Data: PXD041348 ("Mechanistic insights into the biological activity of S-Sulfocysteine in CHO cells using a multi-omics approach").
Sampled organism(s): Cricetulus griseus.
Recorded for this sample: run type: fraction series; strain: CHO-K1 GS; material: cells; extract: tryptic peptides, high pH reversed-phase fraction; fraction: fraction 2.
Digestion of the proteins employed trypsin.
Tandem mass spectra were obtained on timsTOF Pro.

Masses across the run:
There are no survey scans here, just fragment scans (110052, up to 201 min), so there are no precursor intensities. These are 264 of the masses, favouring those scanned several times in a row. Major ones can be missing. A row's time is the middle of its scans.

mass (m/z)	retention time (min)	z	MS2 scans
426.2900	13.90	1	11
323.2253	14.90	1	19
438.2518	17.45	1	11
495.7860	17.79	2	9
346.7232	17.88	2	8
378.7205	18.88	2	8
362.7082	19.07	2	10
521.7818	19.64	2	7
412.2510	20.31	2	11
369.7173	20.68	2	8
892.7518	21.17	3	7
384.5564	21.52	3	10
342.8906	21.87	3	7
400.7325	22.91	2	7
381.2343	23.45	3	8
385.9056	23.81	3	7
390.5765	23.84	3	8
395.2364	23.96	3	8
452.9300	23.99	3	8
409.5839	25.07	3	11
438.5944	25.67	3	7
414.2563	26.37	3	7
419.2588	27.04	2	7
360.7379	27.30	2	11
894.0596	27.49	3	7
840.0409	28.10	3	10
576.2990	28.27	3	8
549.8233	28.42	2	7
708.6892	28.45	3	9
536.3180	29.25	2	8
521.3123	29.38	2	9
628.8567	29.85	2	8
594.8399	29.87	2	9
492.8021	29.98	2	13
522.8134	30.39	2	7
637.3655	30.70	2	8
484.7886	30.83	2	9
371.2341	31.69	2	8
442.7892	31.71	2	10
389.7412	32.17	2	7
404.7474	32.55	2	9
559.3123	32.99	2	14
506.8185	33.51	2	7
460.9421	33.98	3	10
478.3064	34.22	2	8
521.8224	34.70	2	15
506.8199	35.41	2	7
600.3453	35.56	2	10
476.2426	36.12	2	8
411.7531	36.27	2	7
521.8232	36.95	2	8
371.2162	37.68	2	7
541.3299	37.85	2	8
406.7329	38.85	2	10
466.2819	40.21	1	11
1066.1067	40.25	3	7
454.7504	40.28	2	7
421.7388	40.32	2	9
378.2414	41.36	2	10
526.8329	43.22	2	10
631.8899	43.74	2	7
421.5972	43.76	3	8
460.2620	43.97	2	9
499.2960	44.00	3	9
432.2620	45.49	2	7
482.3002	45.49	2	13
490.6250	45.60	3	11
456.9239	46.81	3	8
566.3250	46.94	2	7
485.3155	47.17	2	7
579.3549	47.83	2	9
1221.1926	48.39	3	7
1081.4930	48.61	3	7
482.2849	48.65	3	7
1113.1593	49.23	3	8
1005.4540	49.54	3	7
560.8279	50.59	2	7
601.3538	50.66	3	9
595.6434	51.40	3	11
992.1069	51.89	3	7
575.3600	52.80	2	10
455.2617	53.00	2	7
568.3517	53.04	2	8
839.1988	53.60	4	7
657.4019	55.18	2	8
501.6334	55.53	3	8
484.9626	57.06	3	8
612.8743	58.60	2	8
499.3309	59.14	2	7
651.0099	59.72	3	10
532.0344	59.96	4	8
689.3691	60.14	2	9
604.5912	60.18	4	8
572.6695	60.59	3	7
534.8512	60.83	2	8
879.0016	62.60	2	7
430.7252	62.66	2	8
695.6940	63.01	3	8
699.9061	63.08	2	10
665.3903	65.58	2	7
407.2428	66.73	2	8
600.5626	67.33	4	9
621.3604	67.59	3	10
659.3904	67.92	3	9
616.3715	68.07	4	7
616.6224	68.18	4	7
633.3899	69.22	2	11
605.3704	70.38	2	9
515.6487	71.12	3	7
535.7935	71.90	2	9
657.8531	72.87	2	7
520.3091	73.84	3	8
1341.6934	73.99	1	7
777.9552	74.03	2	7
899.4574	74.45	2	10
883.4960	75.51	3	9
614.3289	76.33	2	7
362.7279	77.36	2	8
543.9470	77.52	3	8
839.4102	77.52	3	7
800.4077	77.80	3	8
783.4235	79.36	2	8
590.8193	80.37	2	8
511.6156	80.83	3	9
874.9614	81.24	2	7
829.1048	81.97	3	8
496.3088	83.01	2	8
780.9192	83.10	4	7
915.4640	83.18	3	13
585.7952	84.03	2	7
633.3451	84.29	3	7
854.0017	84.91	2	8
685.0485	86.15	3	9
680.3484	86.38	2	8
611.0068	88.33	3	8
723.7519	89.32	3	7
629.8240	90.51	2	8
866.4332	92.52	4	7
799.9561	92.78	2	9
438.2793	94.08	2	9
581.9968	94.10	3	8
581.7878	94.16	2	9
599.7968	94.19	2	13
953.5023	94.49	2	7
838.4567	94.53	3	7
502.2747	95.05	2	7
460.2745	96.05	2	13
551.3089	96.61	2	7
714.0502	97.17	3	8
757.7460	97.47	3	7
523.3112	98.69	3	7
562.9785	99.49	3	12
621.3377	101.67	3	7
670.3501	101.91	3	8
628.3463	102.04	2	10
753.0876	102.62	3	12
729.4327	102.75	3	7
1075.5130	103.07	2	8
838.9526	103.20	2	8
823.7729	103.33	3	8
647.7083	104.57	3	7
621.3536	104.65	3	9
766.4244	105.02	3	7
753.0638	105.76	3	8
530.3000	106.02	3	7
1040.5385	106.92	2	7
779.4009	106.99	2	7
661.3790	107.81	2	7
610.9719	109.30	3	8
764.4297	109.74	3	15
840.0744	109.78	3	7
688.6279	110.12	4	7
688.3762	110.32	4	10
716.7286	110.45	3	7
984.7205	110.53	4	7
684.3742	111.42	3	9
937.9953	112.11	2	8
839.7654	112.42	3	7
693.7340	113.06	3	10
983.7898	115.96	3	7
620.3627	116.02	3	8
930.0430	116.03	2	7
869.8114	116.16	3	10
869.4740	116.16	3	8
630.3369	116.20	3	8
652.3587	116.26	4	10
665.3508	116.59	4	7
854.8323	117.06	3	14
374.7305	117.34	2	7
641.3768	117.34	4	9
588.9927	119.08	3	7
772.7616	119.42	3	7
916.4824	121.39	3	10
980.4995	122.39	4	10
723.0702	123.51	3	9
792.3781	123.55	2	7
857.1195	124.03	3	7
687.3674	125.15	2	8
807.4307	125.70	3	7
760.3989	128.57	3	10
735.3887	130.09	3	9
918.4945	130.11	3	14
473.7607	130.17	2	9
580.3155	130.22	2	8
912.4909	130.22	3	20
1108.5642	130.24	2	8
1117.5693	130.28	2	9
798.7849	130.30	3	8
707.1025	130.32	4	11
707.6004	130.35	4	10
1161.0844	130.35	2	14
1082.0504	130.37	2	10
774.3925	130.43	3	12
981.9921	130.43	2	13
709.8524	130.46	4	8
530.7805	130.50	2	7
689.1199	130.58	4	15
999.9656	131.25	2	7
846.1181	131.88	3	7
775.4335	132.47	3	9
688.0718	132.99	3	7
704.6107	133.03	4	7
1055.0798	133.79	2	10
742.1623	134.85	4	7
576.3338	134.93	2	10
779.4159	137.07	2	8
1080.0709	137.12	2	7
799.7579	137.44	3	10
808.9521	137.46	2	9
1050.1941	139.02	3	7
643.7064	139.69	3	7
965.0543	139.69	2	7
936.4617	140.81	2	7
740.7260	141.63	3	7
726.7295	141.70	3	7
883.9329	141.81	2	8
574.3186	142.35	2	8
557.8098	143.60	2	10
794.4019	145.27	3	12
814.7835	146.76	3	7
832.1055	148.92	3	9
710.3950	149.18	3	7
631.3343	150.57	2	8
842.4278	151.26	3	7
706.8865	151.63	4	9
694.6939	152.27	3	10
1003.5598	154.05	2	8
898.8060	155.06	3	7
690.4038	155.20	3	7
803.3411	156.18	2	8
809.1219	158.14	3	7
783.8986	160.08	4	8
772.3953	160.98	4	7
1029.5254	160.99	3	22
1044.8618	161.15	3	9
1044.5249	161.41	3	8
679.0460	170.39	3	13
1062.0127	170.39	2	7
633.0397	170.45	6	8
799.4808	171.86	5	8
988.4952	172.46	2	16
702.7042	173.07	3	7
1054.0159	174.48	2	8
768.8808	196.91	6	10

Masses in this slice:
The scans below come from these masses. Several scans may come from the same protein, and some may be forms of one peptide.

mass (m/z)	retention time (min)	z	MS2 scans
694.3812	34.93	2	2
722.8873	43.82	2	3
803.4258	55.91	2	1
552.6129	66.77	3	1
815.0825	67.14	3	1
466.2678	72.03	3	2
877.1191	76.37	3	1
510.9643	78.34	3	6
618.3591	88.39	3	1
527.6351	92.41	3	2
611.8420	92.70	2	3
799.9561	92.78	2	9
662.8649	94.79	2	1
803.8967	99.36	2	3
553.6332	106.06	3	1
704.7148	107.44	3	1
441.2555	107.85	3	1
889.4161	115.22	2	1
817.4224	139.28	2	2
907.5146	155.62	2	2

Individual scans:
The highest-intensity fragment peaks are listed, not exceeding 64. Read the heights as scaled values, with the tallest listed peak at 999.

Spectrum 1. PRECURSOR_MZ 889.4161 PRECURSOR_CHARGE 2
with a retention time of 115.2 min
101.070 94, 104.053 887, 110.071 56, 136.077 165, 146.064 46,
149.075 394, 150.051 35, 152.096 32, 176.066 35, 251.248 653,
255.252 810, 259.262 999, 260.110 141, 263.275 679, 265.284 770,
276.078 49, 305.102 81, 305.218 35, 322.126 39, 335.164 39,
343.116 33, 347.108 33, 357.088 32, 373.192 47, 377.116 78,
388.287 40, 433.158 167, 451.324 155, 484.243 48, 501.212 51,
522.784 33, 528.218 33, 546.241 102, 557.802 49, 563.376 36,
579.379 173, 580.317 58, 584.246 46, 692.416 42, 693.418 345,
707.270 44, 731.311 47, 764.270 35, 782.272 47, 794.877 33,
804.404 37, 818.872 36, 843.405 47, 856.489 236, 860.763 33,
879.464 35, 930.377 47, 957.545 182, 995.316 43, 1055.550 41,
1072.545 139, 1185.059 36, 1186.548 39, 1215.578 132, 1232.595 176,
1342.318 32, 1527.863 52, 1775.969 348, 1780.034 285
Assignment: [+42.0106]-MMQIC[+57.0215]DTYNQK[+304.2071] (confidence 99%)
From: Mid1 interacting protein 1 (gastrulation specific G12-like (zebrafish)) (Mid1ip1, A0A3L7H1W2)
Labelled peaks: immonium Q = 101.070, immonium M = 104.053, immonium Y = 136.077, a1 = 146.064, b2 = 305.102, tag ion = 305.218, internal MQI = 373.192, internal C[+57.0215]DT = 377.116, b3 = 433.158, y1 = 451.324, b4 = 546.241, y2 = 579.379, y3 = 693.418, y4 = 856.489, y5 = 957.545, y6-17 = 1055.550, y6 = 1072.545, y7-17 = 1215.578, y7 = 1232.595

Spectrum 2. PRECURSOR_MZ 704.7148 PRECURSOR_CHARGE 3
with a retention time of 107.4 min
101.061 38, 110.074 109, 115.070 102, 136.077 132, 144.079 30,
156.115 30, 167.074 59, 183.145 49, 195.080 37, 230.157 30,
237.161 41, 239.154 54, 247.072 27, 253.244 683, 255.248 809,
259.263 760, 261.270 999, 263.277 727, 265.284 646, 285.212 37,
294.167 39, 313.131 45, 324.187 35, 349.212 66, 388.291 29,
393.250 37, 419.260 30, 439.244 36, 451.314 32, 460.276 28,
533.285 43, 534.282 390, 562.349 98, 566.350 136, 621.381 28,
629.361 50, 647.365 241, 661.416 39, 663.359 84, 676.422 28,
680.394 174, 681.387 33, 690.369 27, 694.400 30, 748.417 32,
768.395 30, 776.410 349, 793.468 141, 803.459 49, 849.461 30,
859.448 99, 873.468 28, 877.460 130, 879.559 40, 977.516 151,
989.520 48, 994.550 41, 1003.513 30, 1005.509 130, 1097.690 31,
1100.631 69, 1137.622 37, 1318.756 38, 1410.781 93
Assignment: [+304.2071]-NDLETQISNLNDK[+304.2071] (confidence 99%)
From: Uveal autoantigen with coiled-coil domains and ankyrin repeats (Uaca, A0A8C2L8F7)
Labelled peaks: b1 = 419.260, y1 = 451.314, b2 = 534.282, y2 = 566.350, b3-18 = 629.361, b3 = 647.365, y3-17 = 663.359, y3 = 680.394, a4 = 748.417, b4 = 776.410, y4 = 793.468, a5 = 849.461, b5-18 = 859.448, b5 = 877.460, y6-17 = 977.516, y6 = 994.550, b6 = 1005.509

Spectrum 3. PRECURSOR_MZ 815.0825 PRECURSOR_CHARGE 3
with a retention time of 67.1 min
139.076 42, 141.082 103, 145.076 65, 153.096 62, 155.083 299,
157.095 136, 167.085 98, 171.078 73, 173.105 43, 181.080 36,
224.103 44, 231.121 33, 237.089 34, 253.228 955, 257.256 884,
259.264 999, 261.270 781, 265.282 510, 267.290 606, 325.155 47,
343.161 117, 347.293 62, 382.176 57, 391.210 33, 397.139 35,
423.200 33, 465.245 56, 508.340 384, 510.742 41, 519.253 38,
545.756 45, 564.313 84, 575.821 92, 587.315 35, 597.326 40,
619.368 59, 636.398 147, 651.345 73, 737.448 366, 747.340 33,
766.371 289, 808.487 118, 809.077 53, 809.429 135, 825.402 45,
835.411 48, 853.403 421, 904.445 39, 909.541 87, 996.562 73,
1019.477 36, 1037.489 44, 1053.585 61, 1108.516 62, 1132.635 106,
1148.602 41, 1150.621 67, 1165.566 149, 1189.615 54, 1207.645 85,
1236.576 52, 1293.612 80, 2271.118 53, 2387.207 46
Assignment: [+304.2071]-C[+57.0215]VSDSPSAGAGPGSTATQGK[+304.2071] (confidence 99%)
From: A-kinase anchor protein 2 isoform X6 (Palm2akap2, A0A9J7FIZ3)
Labelled peaks: internal SPSA = 343.161, b1 = 465.245, y2 = 508.340, b2 = 564.313, y9^2+ = 575.821, y3-17 = 619.368, y3 = 636.398, b3 = 651.345, y4 = 737.448, b4 = 766.371, y5 = 808.487, parent-18^3+ = 809.077, b5 = 853.403, y6 = 909.541, y7 = 996.562, b7-18 = 1019.477, b7 = 1037.489, y8 = 1053.585, b8 = 1108.516, y9-18 = 1132.635, y10 = 1207.645, b10 = 1236.576, b11 = 1293.612

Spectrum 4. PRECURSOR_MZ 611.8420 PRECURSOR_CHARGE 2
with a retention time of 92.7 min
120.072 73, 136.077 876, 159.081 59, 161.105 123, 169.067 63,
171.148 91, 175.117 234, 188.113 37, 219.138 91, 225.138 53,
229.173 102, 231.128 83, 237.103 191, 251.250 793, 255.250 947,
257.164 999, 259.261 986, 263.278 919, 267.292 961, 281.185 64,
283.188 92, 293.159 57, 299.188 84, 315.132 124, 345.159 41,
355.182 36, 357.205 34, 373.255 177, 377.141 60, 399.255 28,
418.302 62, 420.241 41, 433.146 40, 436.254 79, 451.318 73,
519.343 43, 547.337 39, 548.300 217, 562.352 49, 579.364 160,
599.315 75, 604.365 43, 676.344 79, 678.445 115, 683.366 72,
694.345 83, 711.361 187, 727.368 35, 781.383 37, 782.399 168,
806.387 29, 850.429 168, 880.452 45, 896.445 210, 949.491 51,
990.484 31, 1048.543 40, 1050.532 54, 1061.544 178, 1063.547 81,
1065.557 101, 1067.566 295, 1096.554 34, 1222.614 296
Assignment: [+304.2071]-LEGMDVVR (confidence 95%)
From: Peptidyl-prolyl cis-trans isomerase (Ppib, G3H533)
Labelled peaks: y1 = 175.117, y2-17 = 257.164, y3 = 373.255, b1 = 418.302, a2 = 519.343, b2 = 547.337, b3 = 604.365, y6 = 676.344, b5 = 850.429, b6 = 949.491

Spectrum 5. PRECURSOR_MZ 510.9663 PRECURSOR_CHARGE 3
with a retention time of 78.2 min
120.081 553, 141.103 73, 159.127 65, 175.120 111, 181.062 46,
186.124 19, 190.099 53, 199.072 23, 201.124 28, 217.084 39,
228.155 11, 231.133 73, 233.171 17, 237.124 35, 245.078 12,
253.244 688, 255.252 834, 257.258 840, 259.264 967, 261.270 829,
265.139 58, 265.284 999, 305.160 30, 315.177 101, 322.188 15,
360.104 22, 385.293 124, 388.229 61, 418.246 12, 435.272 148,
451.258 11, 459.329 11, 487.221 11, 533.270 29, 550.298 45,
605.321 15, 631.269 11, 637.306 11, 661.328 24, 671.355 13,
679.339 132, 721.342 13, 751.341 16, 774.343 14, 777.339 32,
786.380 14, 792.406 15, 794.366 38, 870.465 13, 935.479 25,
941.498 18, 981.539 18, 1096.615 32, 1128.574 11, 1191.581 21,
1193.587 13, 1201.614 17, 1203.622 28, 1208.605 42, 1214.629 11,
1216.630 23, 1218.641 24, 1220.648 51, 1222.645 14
Assignment: [+304.2071]-K[+304.2071]DEDLFR (confidence 99%)
From: Barrier-to-autointegration factor (Banf1, G3I2F5)
Labelled peaks: immonium F = 120.081, y1 = 175.120, y2-17 = 305.160, y2 = 322.188, y3-17 = 418.246, y3 = 435.272, y4-17 = 533.270, y4 = 550.298, y5-18 = 661.328, y5 = 679.339, y6-17 = 777.339, y6 = 794.366, b4 = 1096.615

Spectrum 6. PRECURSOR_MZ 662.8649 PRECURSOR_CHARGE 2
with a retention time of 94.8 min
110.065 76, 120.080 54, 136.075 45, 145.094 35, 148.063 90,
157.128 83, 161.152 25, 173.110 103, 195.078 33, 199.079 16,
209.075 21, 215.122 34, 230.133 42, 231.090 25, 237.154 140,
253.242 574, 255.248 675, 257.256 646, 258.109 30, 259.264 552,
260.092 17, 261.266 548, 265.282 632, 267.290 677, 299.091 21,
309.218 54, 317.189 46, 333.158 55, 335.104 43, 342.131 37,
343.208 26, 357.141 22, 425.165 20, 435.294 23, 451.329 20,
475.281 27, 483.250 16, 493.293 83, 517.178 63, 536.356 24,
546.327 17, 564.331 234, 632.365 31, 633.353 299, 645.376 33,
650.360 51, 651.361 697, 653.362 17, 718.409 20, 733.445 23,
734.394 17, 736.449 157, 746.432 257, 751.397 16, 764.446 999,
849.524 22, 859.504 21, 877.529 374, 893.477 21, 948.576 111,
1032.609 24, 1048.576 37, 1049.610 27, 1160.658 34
Assignment: [+304.2071]-STASLLATQE (confidence 99%)
From: A-kinase anchor protein 2 isoform X6 (Palm2akap2, A0A9J7FIZ3)
Labelled peaks: y2-18 = 258.109, b2-18 = 475.281, b2 = 493.293, b3 = 564.331, b4-18 = 633.353, b4 = 651.361, a5 = 736.449, b5-18 = 746.432, b5 = 764.446, b6 = 877.529, b7 = 948.576, b8 = 1049.610

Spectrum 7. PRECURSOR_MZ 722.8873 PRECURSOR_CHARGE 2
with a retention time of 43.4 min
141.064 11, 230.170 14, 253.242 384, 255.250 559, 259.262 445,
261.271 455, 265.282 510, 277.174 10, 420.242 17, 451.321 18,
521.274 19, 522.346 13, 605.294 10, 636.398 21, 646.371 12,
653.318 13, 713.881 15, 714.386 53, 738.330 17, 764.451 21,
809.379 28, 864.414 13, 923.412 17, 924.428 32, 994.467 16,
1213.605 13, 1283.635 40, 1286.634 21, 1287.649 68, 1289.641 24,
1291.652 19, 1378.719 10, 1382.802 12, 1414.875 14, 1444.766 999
Assignment: [+304.2071]-DTC[+57.0215]GANAK[+304.2071] (confidence 90%)
From: Barrier-to-autointegration factor (Banf1, G3I2F5)
Labelled peaks: b1 = 420.242, y1 = 451.321, y3 = 636.398, a3 = 653.318, parent-18^2+ = 713.881, parent-17^2+ = 714.386, b4 = 738.330, y5 = 764.451, b5 = 809.379, b6 = 923.412, b7 = 994.467, parent = 1444.766

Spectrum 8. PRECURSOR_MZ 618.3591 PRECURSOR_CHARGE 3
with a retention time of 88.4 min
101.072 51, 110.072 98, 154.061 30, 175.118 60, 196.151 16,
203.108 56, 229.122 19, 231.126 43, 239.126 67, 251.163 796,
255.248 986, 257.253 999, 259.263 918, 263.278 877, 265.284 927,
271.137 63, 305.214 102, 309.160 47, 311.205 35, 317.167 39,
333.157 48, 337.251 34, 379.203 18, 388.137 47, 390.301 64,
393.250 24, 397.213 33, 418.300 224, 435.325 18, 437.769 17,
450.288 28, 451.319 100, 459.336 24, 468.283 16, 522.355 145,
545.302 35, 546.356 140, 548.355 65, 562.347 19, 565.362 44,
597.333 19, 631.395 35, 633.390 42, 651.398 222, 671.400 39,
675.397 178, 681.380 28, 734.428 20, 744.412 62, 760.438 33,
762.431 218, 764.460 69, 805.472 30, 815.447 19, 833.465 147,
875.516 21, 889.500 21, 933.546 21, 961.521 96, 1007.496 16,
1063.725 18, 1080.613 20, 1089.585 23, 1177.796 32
Assignment: [+304.2071]-IQESAQQIEAK[+304.2071] (confidence 99%)
From: Uveal autoantigen with coiled-coil domains and ankyrin repeats (Uaca, A0A8C2L8F7)
Labelled peaks: immonium Q = 101.072, tag ion = 305.214, a1 = 390.301, b1 = 418.300, y5-18^2+ = 437.769, y1 = 451.319, y2 = 522.355, b2 = 546.356, y3-18 = 633.390, y3 = 651.398, b3 = 675.397, b4-18 = 744.412, b4 = 762.431, a5 = 805.472, b5 = 833.465, y5-17 = 875.516, b6 = 961.521, b7 = 1089.585

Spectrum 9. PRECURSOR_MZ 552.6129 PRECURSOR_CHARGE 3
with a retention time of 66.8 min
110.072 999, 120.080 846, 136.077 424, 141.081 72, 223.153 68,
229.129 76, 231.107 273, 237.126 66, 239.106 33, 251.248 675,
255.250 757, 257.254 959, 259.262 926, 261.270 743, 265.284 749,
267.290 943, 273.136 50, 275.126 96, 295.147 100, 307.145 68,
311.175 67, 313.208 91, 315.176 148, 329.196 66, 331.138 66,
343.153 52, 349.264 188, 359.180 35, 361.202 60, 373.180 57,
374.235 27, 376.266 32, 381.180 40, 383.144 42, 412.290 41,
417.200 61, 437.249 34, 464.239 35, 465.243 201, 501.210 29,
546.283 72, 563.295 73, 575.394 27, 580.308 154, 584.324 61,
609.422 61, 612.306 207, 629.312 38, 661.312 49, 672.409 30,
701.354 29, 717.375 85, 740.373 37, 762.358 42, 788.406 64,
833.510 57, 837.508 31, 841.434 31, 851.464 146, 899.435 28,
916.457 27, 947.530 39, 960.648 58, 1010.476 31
Assignment: [+304.2071]-C[+57.0215]FQQAHYEIR (confidence 98%)
From: CRK SH3-binding GNRP (Rapgef1, A0A8C2QMD6)
Labelled peaks: immonium H = 110.072, immonium F = 120.080, immonium Y = 136.077, a1 = 437.249, b1 = 465.243, internal AHYE = 501.210, y4 = 580.308, a2 = 584.324, b2 = 612.306, y5 = 717.375, b3 = 740.373, y6 = 788.406, y7-17 = 899.435, y7 = 916.457

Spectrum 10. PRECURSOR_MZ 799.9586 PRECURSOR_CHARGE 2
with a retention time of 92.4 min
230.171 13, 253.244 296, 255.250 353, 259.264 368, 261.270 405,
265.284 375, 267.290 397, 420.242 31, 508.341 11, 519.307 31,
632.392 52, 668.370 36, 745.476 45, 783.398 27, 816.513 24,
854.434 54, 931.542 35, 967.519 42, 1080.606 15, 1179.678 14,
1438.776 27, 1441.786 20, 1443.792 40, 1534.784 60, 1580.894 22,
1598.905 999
Assignment: [+304.2071]-DVIIADC[+57.0215]GK[+304.2071] (confidence 90%)
From: Peptidyl-prolyl cis-trans isomerase (Ppib, G3H533)
Labelled peaks: b1 = 420.242, y2 = 508.341, b2 = 519.307, b3 = 632.392, y3 = 668.370, b4 = 745.476, y4 = 783.398, b5 = 816.513, y5 = 854.434, b6 = 931.542, y6 = 967.519, y7 = 1080.606, y8 = 1179.678, parent = 1598.905

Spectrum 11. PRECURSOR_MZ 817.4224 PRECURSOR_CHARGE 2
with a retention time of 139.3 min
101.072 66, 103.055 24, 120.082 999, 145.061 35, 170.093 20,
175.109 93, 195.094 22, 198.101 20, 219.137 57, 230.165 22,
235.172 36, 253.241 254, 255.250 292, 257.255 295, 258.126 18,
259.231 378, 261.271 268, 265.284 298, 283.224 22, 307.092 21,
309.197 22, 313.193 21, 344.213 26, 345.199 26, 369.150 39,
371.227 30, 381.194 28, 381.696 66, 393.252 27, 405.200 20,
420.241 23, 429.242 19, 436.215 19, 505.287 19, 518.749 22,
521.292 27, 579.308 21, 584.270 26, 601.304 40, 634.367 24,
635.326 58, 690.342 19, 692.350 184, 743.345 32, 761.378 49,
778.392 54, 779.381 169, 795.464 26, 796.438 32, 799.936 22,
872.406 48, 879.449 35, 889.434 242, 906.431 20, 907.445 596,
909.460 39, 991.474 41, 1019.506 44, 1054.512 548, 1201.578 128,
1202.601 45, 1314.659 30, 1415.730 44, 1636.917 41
Assignment: [+304.2071]-DTNGSQFFITTV (confidence 99%)
From: Peptidyl-prolyl cis-trans isomerase (Ppib, G3H533)
Labelled peaks: immonium Q = 101.072, immonium F = 120.082, internal GS = 145.061, y2 = 219.137, b1 = 420.241, b2 = 521.292, b3 = 635.326, b4 = 692.350, b5-18 = 761.378, b5 = 779.381, a6 = 879.449, b6-18 = 889.434, b6 = 907.445, b7 = 1054.512, b8 = 1201.578, b9 = 1314.659, b10 = 1415.730

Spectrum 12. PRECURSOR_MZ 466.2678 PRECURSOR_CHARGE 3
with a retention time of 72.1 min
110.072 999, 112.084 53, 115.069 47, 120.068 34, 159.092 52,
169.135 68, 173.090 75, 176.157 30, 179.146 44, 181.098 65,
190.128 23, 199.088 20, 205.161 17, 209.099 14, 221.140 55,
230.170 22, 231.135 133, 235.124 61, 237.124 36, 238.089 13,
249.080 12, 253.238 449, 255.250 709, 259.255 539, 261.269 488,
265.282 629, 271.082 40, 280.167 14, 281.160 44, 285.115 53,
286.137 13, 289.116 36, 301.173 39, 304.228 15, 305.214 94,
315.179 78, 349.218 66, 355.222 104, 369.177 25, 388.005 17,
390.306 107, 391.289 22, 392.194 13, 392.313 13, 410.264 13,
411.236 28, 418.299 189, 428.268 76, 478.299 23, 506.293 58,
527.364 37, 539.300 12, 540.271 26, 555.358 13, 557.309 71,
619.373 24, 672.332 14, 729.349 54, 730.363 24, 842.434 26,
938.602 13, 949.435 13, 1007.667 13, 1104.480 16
Assignment: [+304.2071]-LHIGDEPVGR (confidence 75%)
From: Peptidyl-prolyl cis-trans isomerase (Ppib, G3H533), if the peptide is right
Labelled peaks: immonium H = 110.072, tag ion = 305.214, a1 = 390.306, y4-17 = 411.236, b1 = 418.299, y4 = 428.268, a2 = 527.364, y5-18 = 539.300, y5-17 = 540.271, b2 = 555.358, y5 = 557.309, y6 = 672.332, y7 = 729.349, y8 = 842.434

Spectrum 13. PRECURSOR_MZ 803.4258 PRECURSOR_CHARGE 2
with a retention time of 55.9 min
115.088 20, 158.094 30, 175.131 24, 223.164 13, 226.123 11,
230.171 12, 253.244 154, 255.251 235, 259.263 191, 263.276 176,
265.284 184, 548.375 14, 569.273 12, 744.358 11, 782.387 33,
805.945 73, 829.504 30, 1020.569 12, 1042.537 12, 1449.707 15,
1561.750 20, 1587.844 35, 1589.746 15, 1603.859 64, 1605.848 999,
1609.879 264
Assignment: [+304.2071]-ASTQGLSAPQEGR (confidence 90%)
From: Neuron navigator 3 (A0A8C2MYA2)
Labelled peaks: y1-17 = 158.094, y5-17 = 569.273, y7 = 744.358, b8 = 1020.569, y10 = 1042.537, parent = 1605.848

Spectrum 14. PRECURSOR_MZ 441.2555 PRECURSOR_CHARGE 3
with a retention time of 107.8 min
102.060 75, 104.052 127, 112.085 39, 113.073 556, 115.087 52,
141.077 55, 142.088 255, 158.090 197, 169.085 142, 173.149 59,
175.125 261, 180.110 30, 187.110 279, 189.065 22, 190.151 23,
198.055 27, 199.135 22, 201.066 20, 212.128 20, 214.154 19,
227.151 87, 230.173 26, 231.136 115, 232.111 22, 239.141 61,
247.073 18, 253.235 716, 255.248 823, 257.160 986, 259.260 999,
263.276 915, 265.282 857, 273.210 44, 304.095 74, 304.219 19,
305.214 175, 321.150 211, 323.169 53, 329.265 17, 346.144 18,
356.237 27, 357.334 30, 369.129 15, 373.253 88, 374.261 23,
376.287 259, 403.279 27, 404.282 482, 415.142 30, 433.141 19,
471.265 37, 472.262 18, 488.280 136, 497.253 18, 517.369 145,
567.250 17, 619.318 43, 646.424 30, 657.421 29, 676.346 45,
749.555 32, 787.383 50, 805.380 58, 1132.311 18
Against scan 4, the neutral mass is about 99.08 Da heavier. Shared peaks include that scan's y3 and y6. Shifted by that mass: scan 4's b1 to 517.369 (b2 here).
Assignment: [+304.2071]-VLEGMDVVR (confidence 99%)
From: Peptidyl-prolyl cis-trans isomerase (Ppib, G3H533)
Labelled peaks: immonium M = 104.052, immonium R-17 = 112.085, y1-17 = 158.090, y2-17 = 257.160, internal GMD = 304.095, tag ion = 305.214, internal MDV = 346.144, y3 = 373.253, a1 = 376.287, b1 = 404.282, y4 = 488.280, b2 = 517.369, y5 = 619.318, y6 = 676.346, y7-18 = 787.383, y7 = 805.380

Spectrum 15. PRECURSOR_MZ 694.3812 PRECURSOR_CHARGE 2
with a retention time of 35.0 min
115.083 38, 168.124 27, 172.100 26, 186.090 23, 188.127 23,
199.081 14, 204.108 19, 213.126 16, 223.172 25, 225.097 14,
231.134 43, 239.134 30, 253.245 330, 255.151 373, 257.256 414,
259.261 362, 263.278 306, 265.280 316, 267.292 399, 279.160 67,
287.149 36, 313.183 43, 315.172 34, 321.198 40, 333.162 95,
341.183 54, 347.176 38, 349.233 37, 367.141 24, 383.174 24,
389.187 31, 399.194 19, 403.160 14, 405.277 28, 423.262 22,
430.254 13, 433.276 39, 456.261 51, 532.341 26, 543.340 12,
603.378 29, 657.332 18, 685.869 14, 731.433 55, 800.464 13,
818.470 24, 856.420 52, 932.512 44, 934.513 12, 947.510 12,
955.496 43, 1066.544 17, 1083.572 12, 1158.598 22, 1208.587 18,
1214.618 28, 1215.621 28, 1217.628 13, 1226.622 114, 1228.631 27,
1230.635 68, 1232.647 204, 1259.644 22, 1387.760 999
Assignment: [+304.2071]-QVAQSNPSPR (confidence 90%)
From: A-kinase anchor protein 2 isoform X6 (Palm2akap2, A0A9J7FIZ3)
Labelled peaks: a1 = 405.277, b1 = 433.276, y4 = 456.261, b2 = 532.341, b3 = 603.378, y6 = 657.332, parent-17^2+ = 685.869, b4 = 731.433, b5-18 = 800.464, b5 = 818.470, y8 = 856.420, b6 = 932.512, y9 = 955.496, parent = 1387.760

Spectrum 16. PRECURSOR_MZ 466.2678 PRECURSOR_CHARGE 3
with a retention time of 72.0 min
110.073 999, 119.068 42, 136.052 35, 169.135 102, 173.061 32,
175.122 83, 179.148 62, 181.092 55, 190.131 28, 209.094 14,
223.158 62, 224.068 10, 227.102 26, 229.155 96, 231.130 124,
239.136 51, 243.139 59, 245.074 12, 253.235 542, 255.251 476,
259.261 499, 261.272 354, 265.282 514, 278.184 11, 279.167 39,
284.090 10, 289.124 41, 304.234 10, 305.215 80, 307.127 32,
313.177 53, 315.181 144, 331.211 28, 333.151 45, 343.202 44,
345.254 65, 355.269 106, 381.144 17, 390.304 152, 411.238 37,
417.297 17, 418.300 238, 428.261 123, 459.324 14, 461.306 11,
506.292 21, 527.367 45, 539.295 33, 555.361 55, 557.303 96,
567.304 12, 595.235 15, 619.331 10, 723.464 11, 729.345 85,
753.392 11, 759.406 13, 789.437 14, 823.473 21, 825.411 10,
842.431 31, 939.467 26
Assignment: [+304.2071]-LHIGDEPVGR (confidence 99%)
From: Peptidyl-prolyl cis-trans isomerase (Ppib, G3H533)
Labelled peaks: immonium H = 110.073, y1 = 175.122, b2^2+ = 278.184, tag ion = 305.215, y3 = 331.211, a1 = 390.304, y4-17 = 411.238, b1 = 418.300, y4 = 428.261, a2 = 527.367, y5-18 = 539.295, b2 = 555.361, y5 = 557.303, y7 = 729.345, y8-17 = 825.411, y8 = 842.431

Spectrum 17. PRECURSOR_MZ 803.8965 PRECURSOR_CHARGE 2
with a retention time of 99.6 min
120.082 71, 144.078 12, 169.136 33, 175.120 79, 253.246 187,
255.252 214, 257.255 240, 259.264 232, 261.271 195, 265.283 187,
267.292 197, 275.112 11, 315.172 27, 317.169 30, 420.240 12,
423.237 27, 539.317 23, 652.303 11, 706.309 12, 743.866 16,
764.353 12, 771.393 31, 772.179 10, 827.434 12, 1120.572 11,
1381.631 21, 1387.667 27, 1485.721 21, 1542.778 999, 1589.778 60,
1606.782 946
Assignment: [+304.2071]-DFM[+15.9949]IQGGDFTR (confidence 90%)
From: Peptidyl-prolyl cis-trans isomerase (Ppib, G3H533)
Labelled peaks: immonium F = 120.082, y1 = 175.120, b1 = 420.240, y3 = 423.237, a2 = 539.317, y6 = 652.303, b4 = 827.434, b8-64 = 1120.572

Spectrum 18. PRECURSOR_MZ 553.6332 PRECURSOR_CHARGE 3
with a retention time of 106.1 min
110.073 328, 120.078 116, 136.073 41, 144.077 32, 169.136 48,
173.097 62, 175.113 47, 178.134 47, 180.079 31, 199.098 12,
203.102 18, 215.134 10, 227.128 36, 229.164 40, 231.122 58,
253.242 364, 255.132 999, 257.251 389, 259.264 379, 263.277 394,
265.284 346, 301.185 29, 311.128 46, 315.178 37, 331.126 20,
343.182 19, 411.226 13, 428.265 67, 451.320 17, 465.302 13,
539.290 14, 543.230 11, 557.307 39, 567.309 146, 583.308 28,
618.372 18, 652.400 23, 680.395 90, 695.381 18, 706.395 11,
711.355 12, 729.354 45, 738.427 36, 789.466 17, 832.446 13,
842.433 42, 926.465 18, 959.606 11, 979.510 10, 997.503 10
Relative to scan 16, the neutral mass is about 262.10 Da heavier. The peaks in common include that scan's y4, y5, y7 and y8. Moved by the same mass: scan 16's b1 to 680.395 (b3 here).
Assignment: [+304.2071]-FDLHIGDEPVGR (confidence 70%)
From: Peptidyl-prolyl cis-trans isomerase (Ppib, G3H533), if the peptide is right
Labelled peaks: immonium H = 110.073, immonium F = 120.078, y4 = 428.265, y5-18 = 539.290, y5 = 557.307, b2 = 567.309, a3 = 652.400, b3 = 680.395, y7-18 = 711.355, y7 = 729.354, y8 = 842.433, y9 = 979.510

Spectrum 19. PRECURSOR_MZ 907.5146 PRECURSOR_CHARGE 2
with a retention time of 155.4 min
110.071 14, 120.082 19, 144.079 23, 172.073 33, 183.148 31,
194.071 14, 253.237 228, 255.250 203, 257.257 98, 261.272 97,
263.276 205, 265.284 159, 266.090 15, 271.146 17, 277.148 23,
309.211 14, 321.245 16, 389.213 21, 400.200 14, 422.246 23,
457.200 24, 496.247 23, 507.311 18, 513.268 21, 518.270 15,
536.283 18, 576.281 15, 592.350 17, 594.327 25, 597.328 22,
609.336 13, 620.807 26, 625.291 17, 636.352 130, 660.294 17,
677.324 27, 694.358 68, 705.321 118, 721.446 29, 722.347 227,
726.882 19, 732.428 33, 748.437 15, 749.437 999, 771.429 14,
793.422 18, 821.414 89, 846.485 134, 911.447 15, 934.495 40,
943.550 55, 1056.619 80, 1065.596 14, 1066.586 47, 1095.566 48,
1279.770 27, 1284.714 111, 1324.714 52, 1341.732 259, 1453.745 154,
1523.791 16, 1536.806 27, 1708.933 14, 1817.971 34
Assignment: no reliable match

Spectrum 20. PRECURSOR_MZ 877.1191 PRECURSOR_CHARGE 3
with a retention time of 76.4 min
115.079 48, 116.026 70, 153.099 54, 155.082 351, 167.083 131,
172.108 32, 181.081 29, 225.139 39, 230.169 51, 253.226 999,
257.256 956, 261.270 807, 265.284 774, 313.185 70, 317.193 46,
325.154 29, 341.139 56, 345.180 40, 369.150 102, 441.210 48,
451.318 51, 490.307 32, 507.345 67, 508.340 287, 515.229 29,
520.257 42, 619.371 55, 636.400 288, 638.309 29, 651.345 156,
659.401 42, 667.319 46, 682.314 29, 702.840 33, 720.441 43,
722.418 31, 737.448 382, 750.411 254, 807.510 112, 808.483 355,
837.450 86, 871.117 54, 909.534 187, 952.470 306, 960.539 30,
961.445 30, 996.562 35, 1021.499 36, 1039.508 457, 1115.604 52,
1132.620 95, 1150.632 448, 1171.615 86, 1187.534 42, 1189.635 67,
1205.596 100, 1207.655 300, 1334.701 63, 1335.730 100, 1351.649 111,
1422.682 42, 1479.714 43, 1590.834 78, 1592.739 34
Relative to scan 3, this peptide measures about 186.11 Da heavier. Recurring here: that scan's y2, y3, y4, y5, y6, y7 and y10. Shifted by that mass: that scan's b1 to 651.345 (b3 here), b2 to 750.411 (b4 here), b3 to 837.450 (b5 here), b4 to 952.470 (b6 here), b5 to 1039.508 (b7 here).
Assignment: [+304.2071]-VSC[+57.0215]VSDSPSAGAGPGSTATQGK[+304.2071] (confidence 99%)
From: A-kinase anchor protein 2 isoform X6 (Palm2akap2, A0A9J7FIZ3)
Labelled peaks: internal GP = 155.082, internal PSAGAG = 441.210, y1 = 451.318, y2 = 508.340, y3-17 = 619.371, y3 = 636.400, b3 = 651.345, a4 = 722.418, y4 = 737.448, b4 = 750.411, y5 = 808.483, b5 = 837.450, parent-18^3+ = 871.117, y6 = 909.534, b6 = 952.470, y7 = 996.562, b7-18 = 1021.499, b7 = 1039.508, y9-18 = 1132.620, y9 = 1150.632, y10-18 = 1189.635, y10 = 1207.655, y12 = 1335.730, b11 = 1351.649, b12 = 1422.682, b13 = 1479.714, y15 = 1590.834

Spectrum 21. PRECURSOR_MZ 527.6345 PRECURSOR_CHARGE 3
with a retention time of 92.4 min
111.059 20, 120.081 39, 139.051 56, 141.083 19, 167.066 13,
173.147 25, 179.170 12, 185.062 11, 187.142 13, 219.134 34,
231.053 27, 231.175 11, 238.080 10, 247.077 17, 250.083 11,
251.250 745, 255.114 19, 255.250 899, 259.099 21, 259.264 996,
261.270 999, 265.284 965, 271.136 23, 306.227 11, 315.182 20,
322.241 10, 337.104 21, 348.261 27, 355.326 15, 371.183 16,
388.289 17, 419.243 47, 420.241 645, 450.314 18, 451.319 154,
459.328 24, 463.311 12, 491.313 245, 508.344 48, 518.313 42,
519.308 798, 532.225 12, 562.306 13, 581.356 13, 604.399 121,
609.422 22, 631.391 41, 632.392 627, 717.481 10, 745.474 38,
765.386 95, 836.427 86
Compared with scan 10, this peptide measures about 18.02 Da lighter. Shared peaks include that scan's b1, b2, b3, b4 and y2. Moved by the same mass: that scan's y4 to 765.386, y5 to 836.427.
Assignment: [+304.2071]-DVIIAD[-18.0106]C[+57.0215]GK[+304.2071] (confidence 90%)
From: Peptidyl-prolyl cis-trans isomerase (Ppib, G3H533)
Labelled peaks: b1 = 420.241, y1 = 451.319, a2 = 491.313, y2 = 508.344, b2 = 519.308, a3 = 604.399, b3 = 632.392, a4 = 717.481, b4 = 745.474, y4 = 765.386, y5 = 836.427

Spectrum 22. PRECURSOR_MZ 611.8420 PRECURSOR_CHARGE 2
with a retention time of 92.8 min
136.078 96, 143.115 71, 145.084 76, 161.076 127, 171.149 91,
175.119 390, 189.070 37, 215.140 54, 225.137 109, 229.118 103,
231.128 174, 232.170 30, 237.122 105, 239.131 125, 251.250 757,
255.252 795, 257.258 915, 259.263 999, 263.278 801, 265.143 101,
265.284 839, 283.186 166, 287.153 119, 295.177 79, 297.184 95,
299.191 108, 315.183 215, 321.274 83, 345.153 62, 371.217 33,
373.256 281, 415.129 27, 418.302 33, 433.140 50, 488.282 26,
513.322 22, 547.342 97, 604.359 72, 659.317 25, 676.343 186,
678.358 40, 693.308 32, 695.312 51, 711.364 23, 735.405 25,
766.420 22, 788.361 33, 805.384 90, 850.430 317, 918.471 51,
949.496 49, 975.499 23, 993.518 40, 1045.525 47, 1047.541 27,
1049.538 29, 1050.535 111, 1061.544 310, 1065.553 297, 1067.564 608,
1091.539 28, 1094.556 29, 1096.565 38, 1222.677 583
The same precursor as scan 4 and at about the same time. Recurring here: scan 4's b1, b2, b3, b5, b6, y1, y3 and y6.
Assignment: [+304.2071]-LEGMDVVR (confidence 85%)
From: Peptidyl-prolyl cis-trans isomerase (Ppib, G3H533)
Labelled peaks: y1 = 175.119, y3 = 373.256, b1 = 418.302, y4 = 488.282, b2 = 547.342, b3 = 604.359, y6-17 = 659.317, y6 = 676.343, b4 = 735.405, y7-17 = 788.361, y7 = 805.384, b5 = 850.430, b6 = 949.496, parent = 1222.677

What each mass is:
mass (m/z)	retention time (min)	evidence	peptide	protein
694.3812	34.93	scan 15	[+304.2071]-QVAQSNPSPR	Palm2akap2
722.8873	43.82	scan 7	[+304.2071]-DTC[+57.0215]GANAK[+304.2071]	Banf1
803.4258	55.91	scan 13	[+304.2071]-ASTQGLSAPQEGR	Neuron navigator 3 (A0A8C2MYA2)
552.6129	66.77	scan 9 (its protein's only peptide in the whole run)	[+304.2071]-C[+57.0215]FQQAHYEIR	Rapgef1 (rests on one peptide)
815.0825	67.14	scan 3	[+304.2071]-C[+57.0215]VSDSPSAGAGPGSTATQGK[+304.2071]	Palm2akap2
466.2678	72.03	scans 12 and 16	[+304.2071]-LHIGDEPVGR	Ppib
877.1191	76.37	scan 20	[+304.2071]-VSC[+57.0215]VSDSPSAGAGPGSTATQGK[+304.2071]	Palm2akap2
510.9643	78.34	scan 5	[+304.2071]-K[+304.2071]DEDLFR	Banf1
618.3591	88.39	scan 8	[+304.2071]-IQESAQQIEAK[+304.2071]	Uaca
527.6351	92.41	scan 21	[+304.2071]-DVIIAD[-18.0106]C[+57.0215]GK[+304.2071]	Ppib
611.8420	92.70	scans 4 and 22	[+304.2071]-LEGMDVVR	Ppib
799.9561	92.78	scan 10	[+304.2071]-DVIIADC[+57.0215]GK[+304.2071]	Ppib
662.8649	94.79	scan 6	[+304.2071]-STASLLATQE	Palm2akap2
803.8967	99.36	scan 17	[+304.2071]-DFM[+15.9949]IQGGDFTR	Ppib
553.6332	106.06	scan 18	[+304.2071]-FDLHIGDEPVGR (uncertain)	Ppib, if the peptide is right
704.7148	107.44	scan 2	[+304.2071]-NDLETQISNLNDK[+304.2071]	Uaca
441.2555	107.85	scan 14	[+304.2071]-VLEGMDVVR	Ppib
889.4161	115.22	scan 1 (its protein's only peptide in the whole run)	[+42.0106]-MMQIC[+57.0215]DTYNQK[+304.2071]	Mid1ip1 (rests on one peptide)
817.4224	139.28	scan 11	[+304.2071]-DTNGSQFFITTV	Ppib
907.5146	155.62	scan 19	no label	-

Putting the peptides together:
- Scans 2 and 8: 2 peptides of Uveal autoantigen with coiled-coil domains and ankyrin repeats (Uaca, A0A8C2L8F7). These scans cover residues 1238-1250 and 1304-1314 of its 1413 residues.
- Scans 3, 6, 15 and 20: 4 peptides of A-kinase anchor protein 2 isoform X6 (Palm2akap2, A0A9J7FIZ3). These scans cover residues 833-854, 1131-1140 and 1180-1189 of its 1299 residues.
- Scans 4, 10, 11, 14, 16, 17, 21 and 22: 6 peptides of Peptidyl-prolyl cis-trans isomerase (Ppib, G3H533). These scans cover residues 50-59, 99-109, 146-157, 172-180 and 196-204 of its 216 residues. Scans 12 and 18 may belong here too.
- Scans 5 and 7: 2 peptides of Barrier-to-autointegration factor (Banf1, G3I2F5). These scans cover residues 54-60 and 65-72 of its 89 residues.